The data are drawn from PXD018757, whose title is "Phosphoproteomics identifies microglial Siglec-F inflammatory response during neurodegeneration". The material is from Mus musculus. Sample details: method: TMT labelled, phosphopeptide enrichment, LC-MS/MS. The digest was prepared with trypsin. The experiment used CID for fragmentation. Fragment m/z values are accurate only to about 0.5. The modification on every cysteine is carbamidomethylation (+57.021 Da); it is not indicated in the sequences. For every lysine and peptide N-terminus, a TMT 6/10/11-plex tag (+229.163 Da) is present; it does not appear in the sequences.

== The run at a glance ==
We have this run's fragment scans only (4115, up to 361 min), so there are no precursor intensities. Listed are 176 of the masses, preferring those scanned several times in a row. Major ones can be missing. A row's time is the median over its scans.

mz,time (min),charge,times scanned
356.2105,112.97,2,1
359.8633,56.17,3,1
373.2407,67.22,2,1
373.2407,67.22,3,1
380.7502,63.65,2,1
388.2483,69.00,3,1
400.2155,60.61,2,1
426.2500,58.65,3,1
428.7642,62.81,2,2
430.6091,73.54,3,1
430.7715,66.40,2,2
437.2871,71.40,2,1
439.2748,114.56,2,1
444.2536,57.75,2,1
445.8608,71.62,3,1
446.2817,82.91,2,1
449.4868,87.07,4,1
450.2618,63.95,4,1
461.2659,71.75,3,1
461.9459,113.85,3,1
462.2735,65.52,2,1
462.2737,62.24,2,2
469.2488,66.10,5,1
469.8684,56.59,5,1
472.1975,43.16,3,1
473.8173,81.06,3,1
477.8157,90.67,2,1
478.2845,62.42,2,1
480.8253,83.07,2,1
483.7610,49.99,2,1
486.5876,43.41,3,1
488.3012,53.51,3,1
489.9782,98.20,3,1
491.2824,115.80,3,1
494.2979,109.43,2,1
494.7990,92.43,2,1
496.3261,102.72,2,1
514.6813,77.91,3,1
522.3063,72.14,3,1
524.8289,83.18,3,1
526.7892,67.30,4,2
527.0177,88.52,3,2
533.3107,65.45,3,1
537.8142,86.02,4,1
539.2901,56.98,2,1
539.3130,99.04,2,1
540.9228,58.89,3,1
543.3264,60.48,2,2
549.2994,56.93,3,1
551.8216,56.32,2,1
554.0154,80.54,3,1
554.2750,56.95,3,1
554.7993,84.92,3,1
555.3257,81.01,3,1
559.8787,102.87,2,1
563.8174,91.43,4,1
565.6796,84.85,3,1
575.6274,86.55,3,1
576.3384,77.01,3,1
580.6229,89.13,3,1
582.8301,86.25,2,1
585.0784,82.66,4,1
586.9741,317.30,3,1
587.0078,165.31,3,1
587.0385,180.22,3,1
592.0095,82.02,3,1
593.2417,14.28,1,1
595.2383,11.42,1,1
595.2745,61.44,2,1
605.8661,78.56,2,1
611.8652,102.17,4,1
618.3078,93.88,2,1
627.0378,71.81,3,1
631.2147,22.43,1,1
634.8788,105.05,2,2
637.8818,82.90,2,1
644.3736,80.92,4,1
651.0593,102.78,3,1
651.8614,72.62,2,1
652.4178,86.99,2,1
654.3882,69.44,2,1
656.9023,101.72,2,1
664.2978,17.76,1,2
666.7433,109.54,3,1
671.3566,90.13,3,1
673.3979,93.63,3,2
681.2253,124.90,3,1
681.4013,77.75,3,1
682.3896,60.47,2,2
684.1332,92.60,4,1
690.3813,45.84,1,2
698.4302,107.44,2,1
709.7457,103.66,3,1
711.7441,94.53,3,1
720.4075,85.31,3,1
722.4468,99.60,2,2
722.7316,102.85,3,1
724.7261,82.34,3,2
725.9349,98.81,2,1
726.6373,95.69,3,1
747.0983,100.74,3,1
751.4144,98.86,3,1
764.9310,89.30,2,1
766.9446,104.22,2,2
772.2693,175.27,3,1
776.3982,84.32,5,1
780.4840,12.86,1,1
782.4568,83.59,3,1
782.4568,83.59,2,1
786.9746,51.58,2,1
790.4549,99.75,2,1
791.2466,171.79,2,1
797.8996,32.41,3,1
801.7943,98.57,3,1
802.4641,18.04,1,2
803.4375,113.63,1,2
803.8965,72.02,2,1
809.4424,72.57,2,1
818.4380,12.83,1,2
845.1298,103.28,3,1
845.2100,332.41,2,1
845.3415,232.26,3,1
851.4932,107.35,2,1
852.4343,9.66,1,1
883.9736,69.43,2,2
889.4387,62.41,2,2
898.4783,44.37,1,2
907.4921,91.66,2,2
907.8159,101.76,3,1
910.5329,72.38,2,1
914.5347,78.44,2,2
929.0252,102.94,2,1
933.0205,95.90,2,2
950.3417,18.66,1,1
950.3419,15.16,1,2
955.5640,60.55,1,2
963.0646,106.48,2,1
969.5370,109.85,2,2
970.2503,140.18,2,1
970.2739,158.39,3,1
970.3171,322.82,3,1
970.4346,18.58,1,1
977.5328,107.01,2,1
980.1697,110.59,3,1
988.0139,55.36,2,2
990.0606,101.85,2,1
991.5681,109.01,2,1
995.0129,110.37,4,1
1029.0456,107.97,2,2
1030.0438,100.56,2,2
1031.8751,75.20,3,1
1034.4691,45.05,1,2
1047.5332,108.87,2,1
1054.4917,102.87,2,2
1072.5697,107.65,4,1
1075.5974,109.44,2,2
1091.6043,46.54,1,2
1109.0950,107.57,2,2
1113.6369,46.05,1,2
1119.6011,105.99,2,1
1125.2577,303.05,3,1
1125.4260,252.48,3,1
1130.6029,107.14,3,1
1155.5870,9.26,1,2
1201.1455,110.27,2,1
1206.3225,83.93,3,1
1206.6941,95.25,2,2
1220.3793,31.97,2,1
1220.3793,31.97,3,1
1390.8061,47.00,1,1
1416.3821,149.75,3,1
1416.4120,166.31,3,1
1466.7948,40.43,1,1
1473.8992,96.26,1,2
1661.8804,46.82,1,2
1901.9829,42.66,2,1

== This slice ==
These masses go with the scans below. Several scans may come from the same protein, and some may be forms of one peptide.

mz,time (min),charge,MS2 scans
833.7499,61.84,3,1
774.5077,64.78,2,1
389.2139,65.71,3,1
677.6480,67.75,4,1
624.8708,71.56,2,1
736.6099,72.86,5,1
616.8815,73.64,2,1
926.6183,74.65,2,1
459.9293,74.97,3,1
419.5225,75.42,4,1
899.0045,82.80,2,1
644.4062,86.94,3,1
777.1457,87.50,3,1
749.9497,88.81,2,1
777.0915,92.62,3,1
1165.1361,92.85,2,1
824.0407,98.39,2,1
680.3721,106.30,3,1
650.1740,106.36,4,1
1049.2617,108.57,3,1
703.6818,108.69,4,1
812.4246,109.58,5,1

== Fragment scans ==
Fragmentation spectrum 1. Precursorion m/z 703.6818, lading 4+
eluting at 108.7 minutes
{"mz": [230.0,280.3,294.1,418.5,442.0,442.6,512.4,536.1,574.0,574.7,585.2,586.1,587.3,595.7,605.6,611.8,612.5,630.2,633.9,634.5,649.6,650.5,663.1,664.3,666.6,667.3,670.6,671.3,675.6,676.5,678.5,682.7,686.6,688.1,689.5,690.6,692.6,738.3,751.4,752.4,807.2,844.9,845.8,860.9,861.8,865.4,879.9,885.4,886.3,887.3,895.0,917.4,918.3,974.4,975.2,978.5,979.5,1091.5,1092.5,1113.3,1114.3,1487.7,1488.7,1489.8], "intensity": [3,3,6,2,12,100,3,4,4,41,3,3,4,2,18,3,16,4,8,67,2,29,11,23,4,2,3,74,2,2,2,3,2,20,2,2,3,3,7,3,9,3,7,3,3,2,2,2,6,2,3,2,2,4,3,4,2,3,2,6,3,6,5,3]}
Best hit: KPPAKDPLADLNIKDFL (99%)
Source protein: Clathrin coat assembly protein AP180 (Snap91, Q61548)
Identified fragments:
294.1 → b1 2+
442.6 → b6 3+
574.7 → b10 3+
587.3 → b1
605.6 → b5 2+
612.5 → b11 3+
650.5 → b12 3+
663.1 → b6 2+
667.3 → b2-NH3
688.1 → b13 3+
751.4 → y4
752.4 → y4 13C
807.2 → b14 3+
860.9 → b10 2+
974.4 → b12 2+
978.5 → y6
979.5 → y6 13C
1091.5 → y7
1092.5 → y7 13C
1113.3 → y16 2+
1487.7 → y11
1488.7 → y11 13C

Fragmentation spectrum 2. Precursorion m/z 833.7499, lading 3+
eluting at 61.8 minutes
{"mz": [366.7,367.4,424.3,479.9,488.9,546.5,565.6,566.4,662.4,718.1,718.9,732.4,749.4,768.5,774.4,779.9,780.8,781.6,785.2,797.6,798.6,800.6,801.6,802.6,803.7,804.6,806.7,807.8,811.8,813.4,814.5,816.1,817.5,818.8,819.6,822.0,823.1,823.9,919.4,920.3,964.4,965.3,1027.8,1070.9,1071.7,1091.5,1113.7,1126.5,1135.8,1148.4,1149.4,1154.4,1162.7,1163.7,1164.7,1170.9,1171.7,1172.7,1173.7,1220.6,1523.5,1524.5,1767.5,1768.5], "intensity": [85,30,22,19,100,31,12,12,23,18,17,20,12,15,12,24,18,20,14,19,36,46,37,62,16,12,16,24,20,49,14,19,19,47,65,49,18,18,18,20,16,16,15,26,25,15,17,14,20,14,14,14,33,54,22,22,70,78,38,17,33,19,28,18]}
Best hit: ESSESTNTTIEDEDTKVR (99%)
Source protein: Calcium/calmodulin-dependent protein kinase type II subunit alpha (Camk2a, P11798)
Identified fragments:
366.7 → y4 2+
424.3 → y5 2+
488.9 → y6 2+
718.1 → y10 2+
732.4 → y4
768.5 → y11 2+
919.4 → y14 2+
964.4 → b7
1027.8 → y16 2+
1070.9 → y17 2+
1091.5 → y7
1113.7 → b16 2+
1148.4 → b9-H2O
1154.4 → b17-NH3 2+ or b17-H2O 2+
1162.7 → b17 2+
1220.6 → y8
1523.5 → b12
1524.5 → b12 13C
1767.5 → b14
1768.5 → b14 13C

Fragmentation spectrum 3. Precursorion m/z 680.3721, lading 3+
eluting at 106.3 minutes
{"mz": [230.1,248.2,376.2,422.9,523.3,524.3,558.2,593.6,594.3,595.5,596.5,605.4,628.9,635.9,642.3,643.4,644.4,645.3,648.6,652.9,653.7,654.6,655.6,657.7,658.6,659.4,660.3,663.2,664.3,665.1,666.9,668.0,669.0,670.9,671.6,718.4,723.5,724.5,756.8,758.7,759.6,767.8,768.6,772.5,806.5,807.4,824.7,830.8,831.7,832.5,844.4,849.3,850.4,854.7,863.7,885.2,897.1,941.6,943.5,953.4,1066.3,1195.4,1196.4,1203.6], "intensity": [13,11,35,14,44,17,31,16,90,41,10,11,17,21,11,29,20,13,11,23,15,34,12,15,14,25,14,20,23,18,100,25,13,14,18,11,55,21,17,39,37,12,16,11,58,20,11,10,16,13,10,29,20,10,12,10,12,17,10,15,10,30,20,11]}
Best hit: NNGAGYFLEHLAFK (95%)
Source protein: Cytochrome b-c1 complex subunit 1, mitochondrial (Uqcrc1, Q9CZ13)
Identified fragments:
376.2 → y1
422.9 → y5 2+
523.3 → y2
524.3 → y2 13C
594.3 → y3
643.4 → b5
666.9 → b10 2+
723.5 → b11 2+
758.7 → b12 2+
806.5 → b6
807.4 → b6 13C
844.4 → y5
953.4 → b7

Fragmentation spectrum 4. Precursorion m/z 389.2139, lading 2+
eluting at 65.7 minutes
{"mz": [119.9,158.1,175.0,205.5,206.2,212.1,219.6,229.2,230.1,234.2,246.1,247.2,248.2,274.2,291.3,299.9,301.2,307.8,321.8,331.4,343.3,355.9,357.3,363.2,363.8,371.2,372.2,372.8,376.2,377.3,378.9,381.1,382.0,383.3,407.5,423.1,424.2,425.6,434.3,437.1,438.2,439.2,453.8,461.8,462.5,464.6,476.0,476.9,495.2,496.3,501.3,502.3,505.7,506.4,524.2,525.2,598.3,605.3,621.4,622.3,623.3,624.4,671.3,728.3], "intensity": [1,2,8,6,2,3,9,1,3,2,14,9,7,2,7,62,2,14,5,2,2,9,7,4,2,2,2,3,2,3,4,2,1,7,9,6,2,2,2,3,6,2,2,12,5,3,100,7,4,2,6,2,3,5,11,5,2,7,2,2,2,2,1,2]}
Best hit: unknown

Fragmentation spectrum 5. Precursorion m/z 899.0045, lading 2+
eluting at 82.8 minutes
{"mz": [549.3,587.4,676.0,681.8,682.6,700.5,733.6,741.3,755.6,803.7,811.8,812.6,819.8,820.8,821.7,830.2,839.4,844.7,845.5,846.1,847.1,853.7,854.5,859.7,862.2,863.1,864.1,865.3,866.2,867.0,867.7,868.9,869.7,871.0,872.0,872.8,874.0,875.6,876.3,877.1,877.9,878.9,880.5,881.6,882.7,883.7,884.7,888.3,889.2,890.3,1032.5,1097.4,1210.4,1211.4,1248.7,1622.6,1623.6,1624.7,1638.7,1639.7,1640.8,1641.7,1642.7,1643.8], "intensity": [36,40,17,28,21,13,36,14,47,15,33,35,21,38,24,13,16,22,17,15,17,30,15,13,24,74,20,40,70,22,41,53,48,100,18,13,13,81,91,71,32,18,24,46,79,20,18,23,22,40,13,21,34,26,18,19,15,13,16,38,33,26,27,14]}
Best hit: KICTASENFLR (90%)
Source protein: Neuronal membrane glycoprotein M6-a (Gpm6a, P35802)
Identified fragments:
549.3 → y4
587.4 → b1
682.6 → b2-H2O
700.5 → b2
755.6 → b9 2+
890.3 → prec-H2O 2+
1032.5 → b5
1097.4 → y9
1210.4 → y10
1211.4 → y10 13C
1248.7 → b7

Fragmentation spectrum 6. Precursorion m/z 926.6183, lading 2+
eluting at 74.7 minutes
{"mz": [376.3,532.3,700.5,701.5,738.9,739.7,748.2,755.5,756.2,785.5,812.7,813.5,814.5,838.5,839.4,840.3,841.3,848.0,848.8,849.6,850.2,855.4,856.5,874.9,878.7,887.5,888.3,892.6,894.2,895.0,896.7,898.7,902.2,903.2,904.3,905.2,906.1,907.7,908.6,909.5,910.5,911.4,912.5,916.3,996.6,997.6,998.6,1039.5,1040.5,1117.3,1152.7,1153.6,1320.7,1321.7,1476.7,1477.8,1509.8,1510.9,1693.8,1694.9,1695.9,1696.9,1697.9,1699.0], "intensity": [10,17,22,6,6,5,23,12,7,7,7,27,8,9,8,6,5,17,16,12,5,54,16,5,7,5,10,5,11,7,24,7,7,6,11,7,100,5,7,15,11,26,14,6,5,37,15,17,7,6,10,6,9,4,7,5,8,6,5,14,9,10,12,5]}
Best hit: IKIIAPPERK (99%)
Source protein: Actin, cytoplasmic 2 (Actg1, P63260) (or a close relative)
Identified fragments:
376.3 → y1
532.3 → y2
700.5 → b2
701.5 → b2 13C
755.5 → y9 2+
785.5 → a3
813.5 → b3
814.5 → b3 13C
838.5 → y5-NH3
855.4 → y5
856.5 → y5 13C
898.7 → a4
909.5 → b4-NH3 or y6-NH3
997.6 → b5
998.6 → b5 13C
1039.5 → y7
1040.5 → y7 13C
1152.7 → y8
1153.6 → y8 13C
1320.7 → b8
1321.7 → b8 13C
1509.8 → y9
1510.9 → y9 13C

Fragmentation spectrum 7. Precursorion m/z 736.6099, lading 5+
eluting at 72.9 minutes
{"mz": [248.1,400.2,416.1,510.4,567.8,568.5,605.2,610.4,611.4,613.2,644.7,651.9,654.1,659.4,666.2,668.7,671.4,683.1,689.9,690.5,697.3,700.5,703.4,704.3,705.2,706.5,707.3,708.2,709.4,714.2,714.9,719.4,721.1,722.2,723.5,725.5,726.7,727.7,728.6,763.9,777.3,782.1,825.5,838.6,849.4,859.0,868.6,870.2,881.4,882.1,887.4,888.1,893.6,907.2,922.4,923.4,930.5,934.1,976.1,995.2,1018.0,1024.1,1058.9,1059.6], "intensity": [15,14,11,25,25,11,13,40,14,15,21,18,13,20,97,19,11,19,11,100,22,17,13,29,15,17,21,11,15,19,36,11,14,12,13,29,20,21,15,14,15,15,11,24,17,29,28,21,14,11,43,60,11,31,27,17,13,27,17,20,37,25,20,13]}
Best hit: no confident match

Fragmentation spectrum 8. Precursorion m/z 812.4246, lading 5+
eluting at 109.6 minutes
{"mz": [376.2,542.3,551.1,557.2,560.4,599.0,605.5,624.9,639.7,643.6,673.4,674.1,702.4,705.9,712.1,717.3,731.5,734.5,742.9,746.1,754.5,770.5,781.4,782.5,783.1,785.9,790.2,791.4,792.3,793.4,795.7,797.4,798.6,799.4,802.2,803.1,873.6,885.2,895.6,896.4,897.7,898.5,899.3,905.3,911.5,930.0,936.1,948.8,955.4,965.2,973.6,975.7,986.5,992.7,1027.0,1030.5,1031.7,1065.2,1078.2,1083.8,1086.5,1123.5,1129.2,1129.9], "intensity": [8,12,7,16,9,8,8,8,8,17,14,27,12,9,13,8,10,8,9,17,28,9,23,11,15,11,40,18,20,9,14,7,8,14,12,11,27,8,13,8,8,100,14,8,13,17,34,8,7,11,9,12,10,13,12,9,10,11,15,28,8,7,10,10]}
Best hit: ACVIHGTDLKDFTSEQIDEILQNHTEIVFAR (99%)
Source protein: Sodium/potassium-transporting ATPase subunit alpha-3 (Atp1a3, Q6PIC6)
Identified fragments:
376.2 → y3-NH3
542.3 → b3-H2O or b8 2+
560.4 → b3
605.5 → y5
673.4 → b4
734.5 → y6
797.4 → y20 3+
1086.5 → y9

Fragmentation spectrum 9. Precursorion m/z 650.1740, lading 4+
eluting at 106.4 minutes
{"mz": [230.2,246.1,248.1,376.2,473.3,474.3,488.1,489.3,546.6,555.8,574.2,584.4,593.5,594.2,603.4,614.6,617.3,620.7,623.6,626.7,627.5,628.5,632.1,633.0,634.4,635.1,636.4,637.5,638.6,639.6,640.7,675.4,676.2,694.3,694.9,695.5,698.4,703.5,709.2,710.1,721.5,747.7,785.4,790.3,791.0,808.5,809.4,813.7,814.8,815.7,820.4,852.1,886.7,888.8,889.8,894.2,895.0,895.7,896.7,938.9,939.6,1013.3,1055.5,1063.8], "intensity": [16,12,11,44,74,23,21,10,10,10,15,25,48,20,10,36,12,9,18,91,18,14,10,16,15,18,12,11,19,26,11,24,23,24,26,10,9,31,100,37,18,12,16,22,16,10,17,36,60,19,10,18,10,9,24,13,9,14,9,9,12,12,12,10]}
Best hit: QILLPFRKPLIVFTPK (85%) / other (15%)
Source protein: 2-oxoglutarate dehydrogenase complex component E1 (Ogdh, Q60597)
Identified fragments:
376.2 → y1
473.3 → y2
474.3 → y2 13C
574.2 → y3
584.4 → b3
593.5 → b11 3+
626.7 → b12 3+
709.2 → b14 3+
721.5 → y4
820.4 → y5
889.8 → b11 2+

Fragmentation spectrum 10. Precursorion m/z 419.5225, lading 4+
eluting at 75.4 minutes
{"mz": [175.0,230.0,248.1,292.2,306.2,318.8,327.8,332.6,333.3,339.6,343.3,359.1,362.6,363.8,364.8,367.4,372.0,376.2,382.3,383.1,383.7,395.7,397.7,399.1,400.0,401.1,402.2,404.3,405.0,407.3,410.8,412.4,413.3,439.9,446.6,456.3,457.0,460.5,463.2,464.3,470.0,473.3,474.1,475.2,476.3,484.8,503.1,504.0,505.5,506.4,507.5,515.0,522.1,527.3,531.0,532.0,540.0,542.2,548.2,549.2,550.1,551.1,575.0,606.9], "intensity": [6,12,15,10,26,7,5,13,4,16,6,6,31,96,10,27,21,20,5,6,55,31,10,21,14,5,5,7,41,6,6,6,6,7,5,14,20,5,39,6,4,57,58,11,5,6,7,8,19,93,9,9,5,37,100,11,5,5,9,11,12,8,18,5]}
Best hit: LLAHVRPPVSK (90%)
Source protein: ATP-dependent 6-phosphofructokinase, muscle type (Pfkm, P47857)
Identified fragments:
332.6 → b4 2+
376.2 → y1
382.3 → b5 2+
383.7 → y8 3+
405.0 → b9 3+
456.3 → b2
457.0 → y6 2+
463.2 → y2
464.3 → y2 13C
506.4 → y7 2+
527.3 → b3
575.0 → y8 2+
606.9 → b9 2+

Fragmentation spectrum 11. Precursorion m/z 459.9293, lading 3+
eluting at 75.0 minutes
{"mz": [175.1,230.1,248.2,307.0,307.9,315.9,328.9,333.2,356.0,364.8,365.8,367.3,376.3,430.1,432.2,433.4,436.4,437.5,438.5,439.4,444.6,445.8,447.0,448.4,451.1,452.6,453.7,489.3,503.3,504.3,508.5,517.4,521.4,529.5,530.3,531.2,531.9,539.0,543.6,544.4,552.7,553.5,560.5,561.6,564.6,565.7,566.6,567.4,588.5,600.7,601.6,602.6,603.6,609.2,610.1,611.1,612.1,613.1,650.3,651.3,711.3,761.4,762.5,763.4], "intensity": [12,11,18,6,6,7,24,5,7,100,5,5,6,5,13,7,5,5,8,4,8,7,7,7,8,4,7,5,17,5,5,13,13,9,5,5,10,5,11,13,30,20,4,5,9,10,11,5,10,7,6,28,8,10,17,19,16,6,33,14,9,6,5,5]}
Best hit: RLNDFASAVR (95%)
Source protein: Cytochrome c oxidase subunit 5A, mitochondrial (Cox5a, P12787)
Identified fragments:
175.1 → y1
364.8 → b4 2+
432.2 → y4
438.5 → b5 2+
503.3 → y5
504.3 → y5 13C
517.4 → b7 2+
552.7 → b8 2+
602.6 → b9 2+
650.3 → y6
651.3 → y6 13C
711.3 → b4-NH3

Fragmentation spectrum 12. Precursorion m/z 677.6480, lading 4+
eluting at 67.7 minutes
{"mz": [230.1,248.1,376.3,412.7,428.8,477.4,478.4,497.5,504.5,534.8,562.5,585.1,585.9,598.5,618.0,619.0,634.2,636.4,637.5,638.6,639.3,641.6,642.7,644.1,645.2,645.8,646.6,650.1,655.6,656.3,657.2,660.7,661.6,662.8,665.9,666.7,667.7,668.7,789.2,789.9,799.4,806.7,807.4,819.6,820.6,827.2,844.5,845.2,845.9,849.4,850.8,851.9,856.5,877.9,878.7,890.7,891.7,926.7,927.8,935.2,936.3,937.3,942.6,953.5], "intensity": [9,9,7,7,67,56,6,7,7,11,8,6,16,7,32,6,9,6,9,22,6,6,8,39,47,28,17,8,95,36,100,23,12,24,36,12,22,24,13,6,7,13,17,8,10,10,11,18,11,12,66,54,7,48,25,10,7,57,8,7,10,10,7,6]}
Best hit: GKPDVVVKEDEEYKR (90%)
Source protein: Acetyl-CoA acetyltransferase, mitochondrial (Acat1, Q8QZT1)
Identified fragments:
412.7 → y4 2+
428.8 → b4 2+
477.4 → y5 2+
534.8 → y6 2+
585.9 → b10 3+
618.0 → y11 3+
807.4 → y4-NH3
820.6 → b9 2+
856.5 → b4
877.9 → b10 2+
926.7 → y11 2+
942.6 → b11 2+
953.5 → y5

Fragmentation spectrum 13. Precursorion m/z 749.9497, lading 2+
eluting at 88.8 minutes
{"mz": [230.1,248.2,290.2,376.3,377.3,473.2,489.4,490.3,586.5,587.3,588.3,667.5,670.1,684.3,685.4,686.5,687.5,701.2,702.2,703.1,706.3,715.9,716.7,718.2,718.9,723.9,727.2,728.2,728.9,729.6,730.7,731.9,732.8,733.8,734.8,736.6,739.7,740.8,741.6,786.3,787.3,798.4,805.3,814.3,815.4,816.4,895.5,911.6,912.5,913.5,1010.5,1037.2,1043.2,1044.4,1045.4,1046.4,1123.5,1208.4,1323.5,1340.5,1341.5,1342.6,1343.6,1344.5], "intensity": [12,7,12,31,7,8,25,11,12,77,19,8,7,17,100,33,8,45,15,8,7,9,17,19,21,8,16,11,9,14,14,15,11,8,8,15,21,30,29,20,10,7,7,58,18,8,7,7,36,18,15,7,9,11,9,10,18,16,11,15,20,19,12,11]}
Best hit: GGQDNIPVLK (99%)
Source protein: Sodium/potassium-transporting ATPase subunit alpha-3 (Atp1a3, Q6PIC6)
Identified fragments:
376.3 → y1
377.3 → y1 13C
489.4 → y2
490.3 → y2 13C
587.3 → b4
667.5 → y4-H2O
684.3 → b5-NH3
685.4 → y4
686.5 → y4 13C
701.2 → b5
702.2 → b5 13C
740.8 → prec-H2O 2+
798.4 → y5
814.3 → b6
815.4 → b6 13C
895.5 → y6-NH3
911.6 → b7
912.5 → y6
913.5 → y6 13C
1010.5 → b8
1123.5 → b9

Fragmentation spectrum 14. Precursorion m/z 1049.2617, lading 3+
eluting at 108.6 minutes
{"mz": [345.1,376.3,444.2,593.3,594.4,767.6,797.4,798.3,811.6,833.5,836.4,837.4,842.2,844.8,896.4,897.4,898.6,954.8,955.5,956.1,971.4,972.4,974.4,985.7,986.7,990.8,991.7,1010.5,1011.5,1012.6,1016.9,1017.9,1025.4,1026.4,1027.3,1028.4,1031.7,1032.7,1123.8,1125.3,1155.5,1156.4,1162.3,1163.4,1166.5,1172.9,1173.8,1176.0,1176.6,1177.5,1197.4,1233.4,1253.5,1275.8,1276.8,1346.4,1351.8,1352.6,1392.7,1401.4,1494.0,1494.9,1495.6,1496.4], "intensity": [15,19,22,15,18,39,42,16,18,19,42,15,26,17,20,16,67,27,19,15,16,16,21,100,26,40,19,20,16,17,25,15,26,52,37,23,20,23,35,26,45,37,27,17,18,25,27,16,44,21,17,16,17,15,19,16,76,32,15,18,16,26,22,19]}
Best hit: DVPVGSIICITVEKPQDIEAFK (90%)
Source protein: Dihydrolipoyllysine-residue acetyltransferase component of pyruvate dehydrogenase complex, mitochondrial (Dlat, Q8BMF4)
Identified fragments:
345.1 → b1
376.3 → y1
444.2 → b2
594.4 → y3
767.6 → y9 2+
836.4 → y5
837.4 → y5 13C
985.7 → b14 2+
1010.5 → b8
1011.5 → b8 13C
1125.3 → y15 2+
1155.5 → b17 2+
1176.6 → y8
1177.5 → y8 13C
1276.8 → b19 2+
1351.8 → y20 2+
1401.4 → y21 2+

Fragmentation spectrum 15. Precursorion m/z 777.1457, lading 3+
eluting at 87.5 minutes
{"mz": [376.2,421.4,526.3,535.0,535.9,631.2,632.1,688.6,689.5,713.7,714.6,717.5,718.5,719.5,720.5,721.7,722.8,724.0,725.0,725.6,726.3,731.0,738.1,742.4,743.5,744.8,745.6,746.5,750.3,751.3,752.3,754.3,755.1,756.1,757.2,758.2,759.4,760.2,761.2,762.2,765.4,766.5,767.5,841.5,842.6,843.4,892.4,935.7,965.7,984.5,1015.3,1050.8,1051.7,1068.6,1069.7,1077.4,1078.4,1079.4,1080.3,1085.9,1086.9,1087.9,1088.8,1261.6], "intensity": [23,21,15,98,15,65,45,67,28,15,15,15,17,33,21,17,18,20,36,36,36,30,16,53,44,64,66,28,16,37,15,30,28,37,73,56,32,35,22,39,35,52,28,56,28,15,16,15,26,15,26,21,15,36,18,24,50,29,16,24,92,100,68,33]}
Best hit: AVFKGGQDNIPVLKR (99%)
Source protein: Sodium/potassium-transporting ATPase subunit alpha-3 (Atp1a3, Q6PIC6)
Identified fragments:
421.4 → y5 2+
535.0 → y7 2+
631.2 → b8 2+
688.6 → b9 2+
713.7 → y11 2+
744.8 → b10 2+
841.5 → y5
842.6 → y5 13C
892.4 → y12 2+
965.7 → y13 2+
1015.3 → y14 2+
1068.6 → y7
1069.7 → y7 13C
1078.4 → b14 2+
1261.6 → b8

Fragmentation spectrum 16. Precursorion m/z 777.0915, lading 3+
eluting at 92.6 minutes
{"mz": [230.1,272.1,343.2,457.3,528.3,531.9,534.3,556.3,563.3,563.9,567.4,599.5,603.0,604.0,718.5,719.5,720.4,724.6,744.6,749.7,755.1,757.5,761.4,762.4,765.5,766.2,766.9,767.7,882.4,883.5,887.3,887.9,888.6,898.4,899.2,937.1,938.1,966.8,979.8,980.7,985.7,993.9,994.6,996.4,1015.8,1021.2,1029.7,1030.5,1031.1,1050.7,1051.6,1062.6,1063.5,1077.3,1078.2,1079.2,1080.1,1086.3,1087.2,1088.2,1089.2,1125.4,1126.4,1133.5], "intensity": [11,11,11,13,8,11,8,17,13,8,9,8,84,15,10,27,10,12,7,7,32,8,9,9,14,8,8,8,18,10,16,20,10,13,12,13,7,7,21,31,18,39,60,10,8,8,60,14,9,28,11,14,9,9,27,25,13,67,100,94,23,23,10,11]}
Best hit: INVYYNEAAGNKYVPR (99%)
Source protein: Tubulin beta-2A chain (Tubb2a, Q7TMM9)
Identified fragments:
272.1 → y2
343.2 → b1
457.3 → b2
528.3 → a3
534.3 → y4
556.3 → b3
567.4 → y8 2+
603.0 → y9 2+
719.5 → b4
720.4 → b4 13C
724.6 → y11 2+
882.4 → b5
883.5 → b5 13C
887.9 → y13 2+
898.4 → b12 2+
937.1 → y14 2+
979.8 → b13 2+
993.9 → y15 2+
996.4 → b6
1029.7 → b14 2+
1062.6 → y7
1063.5 → y7 13C
1078.2 → b15 2+
1125.4 → b7
1126.4 → b7 13C
1133.5 → y8

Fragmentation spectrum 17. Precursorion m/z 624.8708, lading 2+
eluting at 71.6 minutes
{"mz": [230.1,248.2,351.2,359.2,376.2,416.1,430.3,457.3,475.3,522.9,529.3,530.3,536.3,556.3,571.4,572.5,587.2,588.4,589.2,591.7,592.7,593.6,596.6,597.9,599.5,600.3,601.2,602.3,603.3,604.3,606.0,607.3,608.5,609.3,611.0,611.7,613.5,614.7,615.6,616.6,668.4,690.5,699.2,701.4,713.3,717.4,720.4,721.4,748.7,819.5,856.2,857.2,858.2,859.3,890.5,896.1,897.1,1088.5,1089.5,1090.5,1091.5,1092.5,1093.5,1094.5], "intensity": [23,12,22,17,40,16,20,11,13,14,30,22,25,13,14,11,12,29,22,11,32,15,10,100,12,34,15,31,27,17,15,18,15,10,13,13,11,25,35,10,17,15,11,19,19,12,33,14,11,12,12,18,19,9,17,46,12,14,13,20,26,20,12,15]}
Best hit: EAVAICK (85%) / other (15%)
Source protein: Protein kinase C gamma type (Prkcg, P63318) (or a close relative)
Identified fragments:
359.2 → b1
376.2 → y1
430.3 → b2
529.3 → b3
536.3 → y2
600.3 → b4
601.2 → b4 13C
615.6 → prec-H2O 2+
713.3 → b5
720.4 → y4
721.4 → y4 13C
819.5 → y5
890.5 → y6

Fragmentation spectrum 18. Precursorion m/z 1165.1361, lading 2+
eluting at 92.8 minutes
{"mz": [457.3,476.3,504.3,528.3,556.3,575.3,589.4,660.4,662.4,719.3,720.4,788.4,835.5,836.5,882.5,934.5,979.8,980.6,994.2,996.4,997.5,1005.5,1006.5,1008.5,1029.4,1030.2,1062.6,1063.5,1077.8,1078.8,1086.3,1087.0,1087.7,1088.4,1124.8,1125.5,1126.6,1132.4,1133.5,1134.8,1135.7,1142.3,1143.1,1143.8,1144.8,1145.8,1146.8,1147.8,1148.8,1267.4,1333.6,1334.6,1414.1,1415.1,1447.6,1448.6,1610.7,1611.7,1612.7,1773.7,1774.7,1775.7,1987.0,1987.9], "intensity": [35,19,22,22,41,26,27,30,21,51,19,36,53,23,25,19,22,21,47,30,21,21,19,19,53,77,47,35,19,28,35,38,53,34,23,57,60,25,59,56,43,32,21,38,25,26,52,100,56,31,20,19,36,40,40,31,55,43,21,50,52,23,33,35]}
The same neutral mass as scan 16, in a different charge state and at about the same time. Recurring here: scan 16's b3, b4, b5, b6, b7, y7, y8 and y15 2+.
Best hit: INVYYNEAAGNKYVPR (99%)
Source protein: Tubulin beta-2A chain (Tubb2a, Q7TMM9)
Identified fragments:
457.3 → b2
528.3 → a3
556.3 → b3
719.3 → b4
720.4 → b4 13C
882.5 → b5
994.2 → y15 2+
996.4 → b6
997.5 → b6 13C
1005.5 → y6
1062.6 → y7
1063.5 → y7 13C
1125.5 → b7
1133.5 → y8
1333.6 → y10
1334.6 → y10 13C
1447.6 → y11
1448.6 → y11 13C
1610.7 → y12
1611.7 → y12 13C
1773.7 → y13
1774.7 → y13 13C
1987.0 → y15
1987.9 → y15 13C

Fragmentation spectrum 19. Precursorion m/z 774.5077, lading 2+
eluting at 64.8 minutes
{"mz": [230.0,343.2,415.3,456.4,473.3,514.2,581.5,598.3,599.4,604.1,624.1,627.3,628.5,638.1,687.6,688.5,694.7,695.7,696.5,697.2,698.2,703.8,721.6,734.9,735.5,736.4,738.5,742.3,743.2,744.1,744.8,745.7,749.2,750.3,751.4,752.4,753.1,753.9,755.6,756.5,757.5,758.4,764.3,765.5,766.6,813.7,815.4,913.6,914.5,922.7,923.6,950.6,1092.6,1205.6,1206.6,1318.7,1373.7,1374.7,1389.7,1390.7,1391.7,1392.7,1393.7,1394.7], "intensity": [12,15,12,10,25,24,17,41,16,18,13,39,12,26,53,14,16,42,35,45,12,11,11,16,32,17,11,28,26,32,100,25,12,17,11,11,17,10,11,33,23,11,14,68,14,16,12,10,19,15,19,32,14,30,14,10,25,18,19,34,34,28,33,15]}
Best hit: LLKHPNIVR (99%)
Source protein: Calcium/calmodulin-dependent protein kinase type II subunit alpha (Camk2a, P11798) (or a close relative)
Identified fragments:
343.2 → b1
456.4 → b2
598.3 → y5
599.4 → y5 13C
638.1 → b7 2+
687.6 → b8 2+
735.5 → y6
736.4 → y6 13C
765.5 → prec-H2O 2+
813.7 → b3
950.6 → b4
1092.6 → y7
1205.6 → y8
1206.6 → y8 13C
1373.7 → b8
1374.7 → b8 13C

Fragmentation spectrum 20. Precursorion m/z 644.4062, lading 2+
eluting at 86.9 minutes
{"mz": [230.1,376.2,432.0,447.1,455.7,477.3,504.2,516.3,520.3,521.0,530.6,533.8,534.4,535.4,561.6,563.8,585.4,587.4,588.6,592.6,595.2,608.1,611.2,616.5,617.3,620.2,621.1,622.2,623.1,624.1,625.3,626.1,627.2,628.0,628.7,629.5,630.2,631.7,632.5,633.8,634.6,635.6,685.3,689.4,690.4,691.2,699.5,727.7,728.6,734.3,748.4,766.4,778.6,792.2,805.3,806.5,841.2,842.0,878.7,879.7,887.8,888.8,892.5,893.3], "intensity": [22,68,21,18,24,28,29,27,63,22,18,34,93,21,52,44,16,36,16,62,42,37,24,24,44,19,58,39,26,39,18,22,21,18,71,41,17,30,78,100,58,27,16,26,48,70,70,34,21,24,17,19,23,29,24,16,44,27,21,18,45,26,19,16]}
Best hit: unassigned

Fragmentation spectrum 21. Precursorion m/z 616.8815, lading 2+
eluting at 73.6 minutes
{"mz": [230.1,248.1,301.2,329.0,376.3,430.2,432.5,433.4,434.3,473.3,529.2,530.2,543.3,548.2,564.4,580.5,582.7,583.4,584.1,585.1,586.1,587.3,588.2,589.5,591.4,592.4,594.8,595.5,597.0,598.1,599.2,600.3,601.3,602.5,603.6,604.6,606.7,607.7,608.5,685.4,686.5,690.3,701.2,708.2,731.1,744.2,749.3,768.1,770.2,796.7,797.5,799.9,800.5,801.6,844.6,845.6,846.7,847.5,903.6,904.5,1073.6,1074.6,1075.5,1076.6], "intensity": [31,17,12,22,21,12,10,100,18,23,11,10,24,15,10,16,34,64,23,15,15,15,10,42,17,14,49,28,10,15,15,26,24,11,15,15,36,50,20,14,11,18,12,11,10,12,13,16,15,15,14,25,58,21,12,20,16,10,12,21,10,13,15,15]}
Best hit: VDVSNLK (45%) / GSRGGRGK (25%) / other (30%)
More than one peptide fits the precursor and some of the fragments.
Source protein: Dynein, axonemal, heavy chain 14 (Dnah14, A0A571BGC3), if the peptide is right
Identified fragments for the first candidate:
301.2 → a1
329.0 → b1
376.3 → y1
543.3 → b3
607.7 → prec-H2O 2+
690.3 → y4
904.5 → y6

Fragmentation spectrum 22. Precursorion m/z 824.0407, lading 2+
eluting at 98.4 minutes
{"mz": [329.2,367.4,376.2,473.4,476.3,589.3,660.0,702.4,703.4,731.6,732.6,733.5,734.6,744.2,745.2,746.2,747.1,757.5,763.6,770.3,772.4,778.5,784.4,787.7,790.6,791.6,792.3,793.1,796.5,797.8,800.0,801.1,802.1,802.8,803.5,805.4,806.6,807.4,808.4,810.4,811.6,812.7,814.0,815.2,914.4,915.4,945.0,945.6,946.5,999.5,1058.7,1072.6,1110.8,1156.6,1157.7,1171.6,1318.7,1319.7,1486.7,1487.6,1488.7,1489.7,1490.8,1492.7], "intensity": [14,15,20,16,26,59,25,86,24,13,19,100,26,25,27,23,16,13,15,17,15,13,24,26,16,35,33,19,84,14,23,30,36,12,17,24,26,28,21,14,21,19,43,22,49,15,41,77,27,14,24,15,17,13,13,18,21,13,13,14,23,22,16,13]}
Best hit: VFLLPDKK (99%)
Source protein: Synaptotagmin-1 (Syt1, P46096) (or a close relative)
Identified fragments:
329.2 → b1
376.2 → y1
473.4 → y4 2+
476.3 → b2
589.3 → b3
660.0 → y7 2+
702.4 → b4
703.4 → b4 13C
733.5 → y2
734.6 → y2 13C
914.4 → b6
915.4 → b6 13C
945.6 → y4
946.5 → y4 13C
1058.7 → y5
1171.6 → y6
1318.7 → y7
1319.7 → y7 13C

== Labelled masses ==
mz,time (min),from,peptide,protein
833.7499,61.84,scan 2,ESSESTNTTIEDEDTKVR,Camk2a
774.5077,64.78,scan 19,LLKHPNIVR,Camk2a (or a close relative)
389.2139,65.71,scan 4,unassigned,-
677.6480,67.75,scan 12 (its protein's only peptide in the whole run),GKPDVVVKEDEEYKR,Acat1 (rests on one peptide)
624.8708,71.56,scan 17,EAVAICK,Prkcg (or a close relative)
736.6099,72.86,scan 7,unassigned,-
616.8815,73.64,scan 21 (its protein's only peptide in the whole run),VDVSNLK (only a guess),"Dnah14, if the peptide is right (rests on one peptide)"
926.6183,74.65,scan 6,IKIIAPPERK,Actg1 (or a close relative)
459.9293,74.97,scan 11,RLNDFASAVR,Cox5a
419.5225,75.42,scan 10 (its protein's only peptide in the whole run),LLAHVRPPVSK,Pfkm (rests on one peptide)
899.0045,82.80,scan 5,KICTASENFLR,Gpm6a
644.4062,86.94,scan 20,unassigned,-
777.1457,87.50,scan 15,AVFKGGQDNIPVLKR,Atp1a3
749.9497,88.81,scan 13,GGQDNIPVLK,Atp1a3
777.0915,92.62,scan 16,INVYYNEAAGNKYVPR,Tubb2a
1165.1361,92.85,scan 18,INVYYNEAAGNKYVPR,Tubb2a
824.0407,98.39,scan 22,VFLLPDKK,Syt1 (or a close relative)
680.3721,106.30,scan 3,NNGAGYFLEHLAFK,Uqcrc1
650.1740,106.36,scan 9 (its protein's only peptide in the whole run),QILLPFRKPLIVFTPK,Ogdh (rests on one peptide)
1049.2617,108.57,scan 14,DVPVGSIICITVEKPQDIEAFK,Dlat
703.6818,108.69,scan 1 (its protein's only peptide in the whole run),KPPAKDPLADLNIKDFL,Snap91 (rests on one peptide)
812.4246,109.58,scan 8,ACVIHGTDLKDFTSEQIDEILQNHTEIVFAR,Atp1a3

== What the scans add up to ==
- Scans 2 and 19: 2 peptides of Calcium/calmodulin-dependent protein kinase type II subunit alpha (Camk2a, P11798). These scans cover residues 66-74 and 329-346 of its 478 residues. 1 of the peptides could also come from a close relative.
- Scans 8, 13 and 15: 3 peptides of Sodium/potassium-transporting ATPase subunit alpha-3 (Atp1a3, Q6PIC6). These scans cover residues 421-435 and 652-682 of its 1013 residues.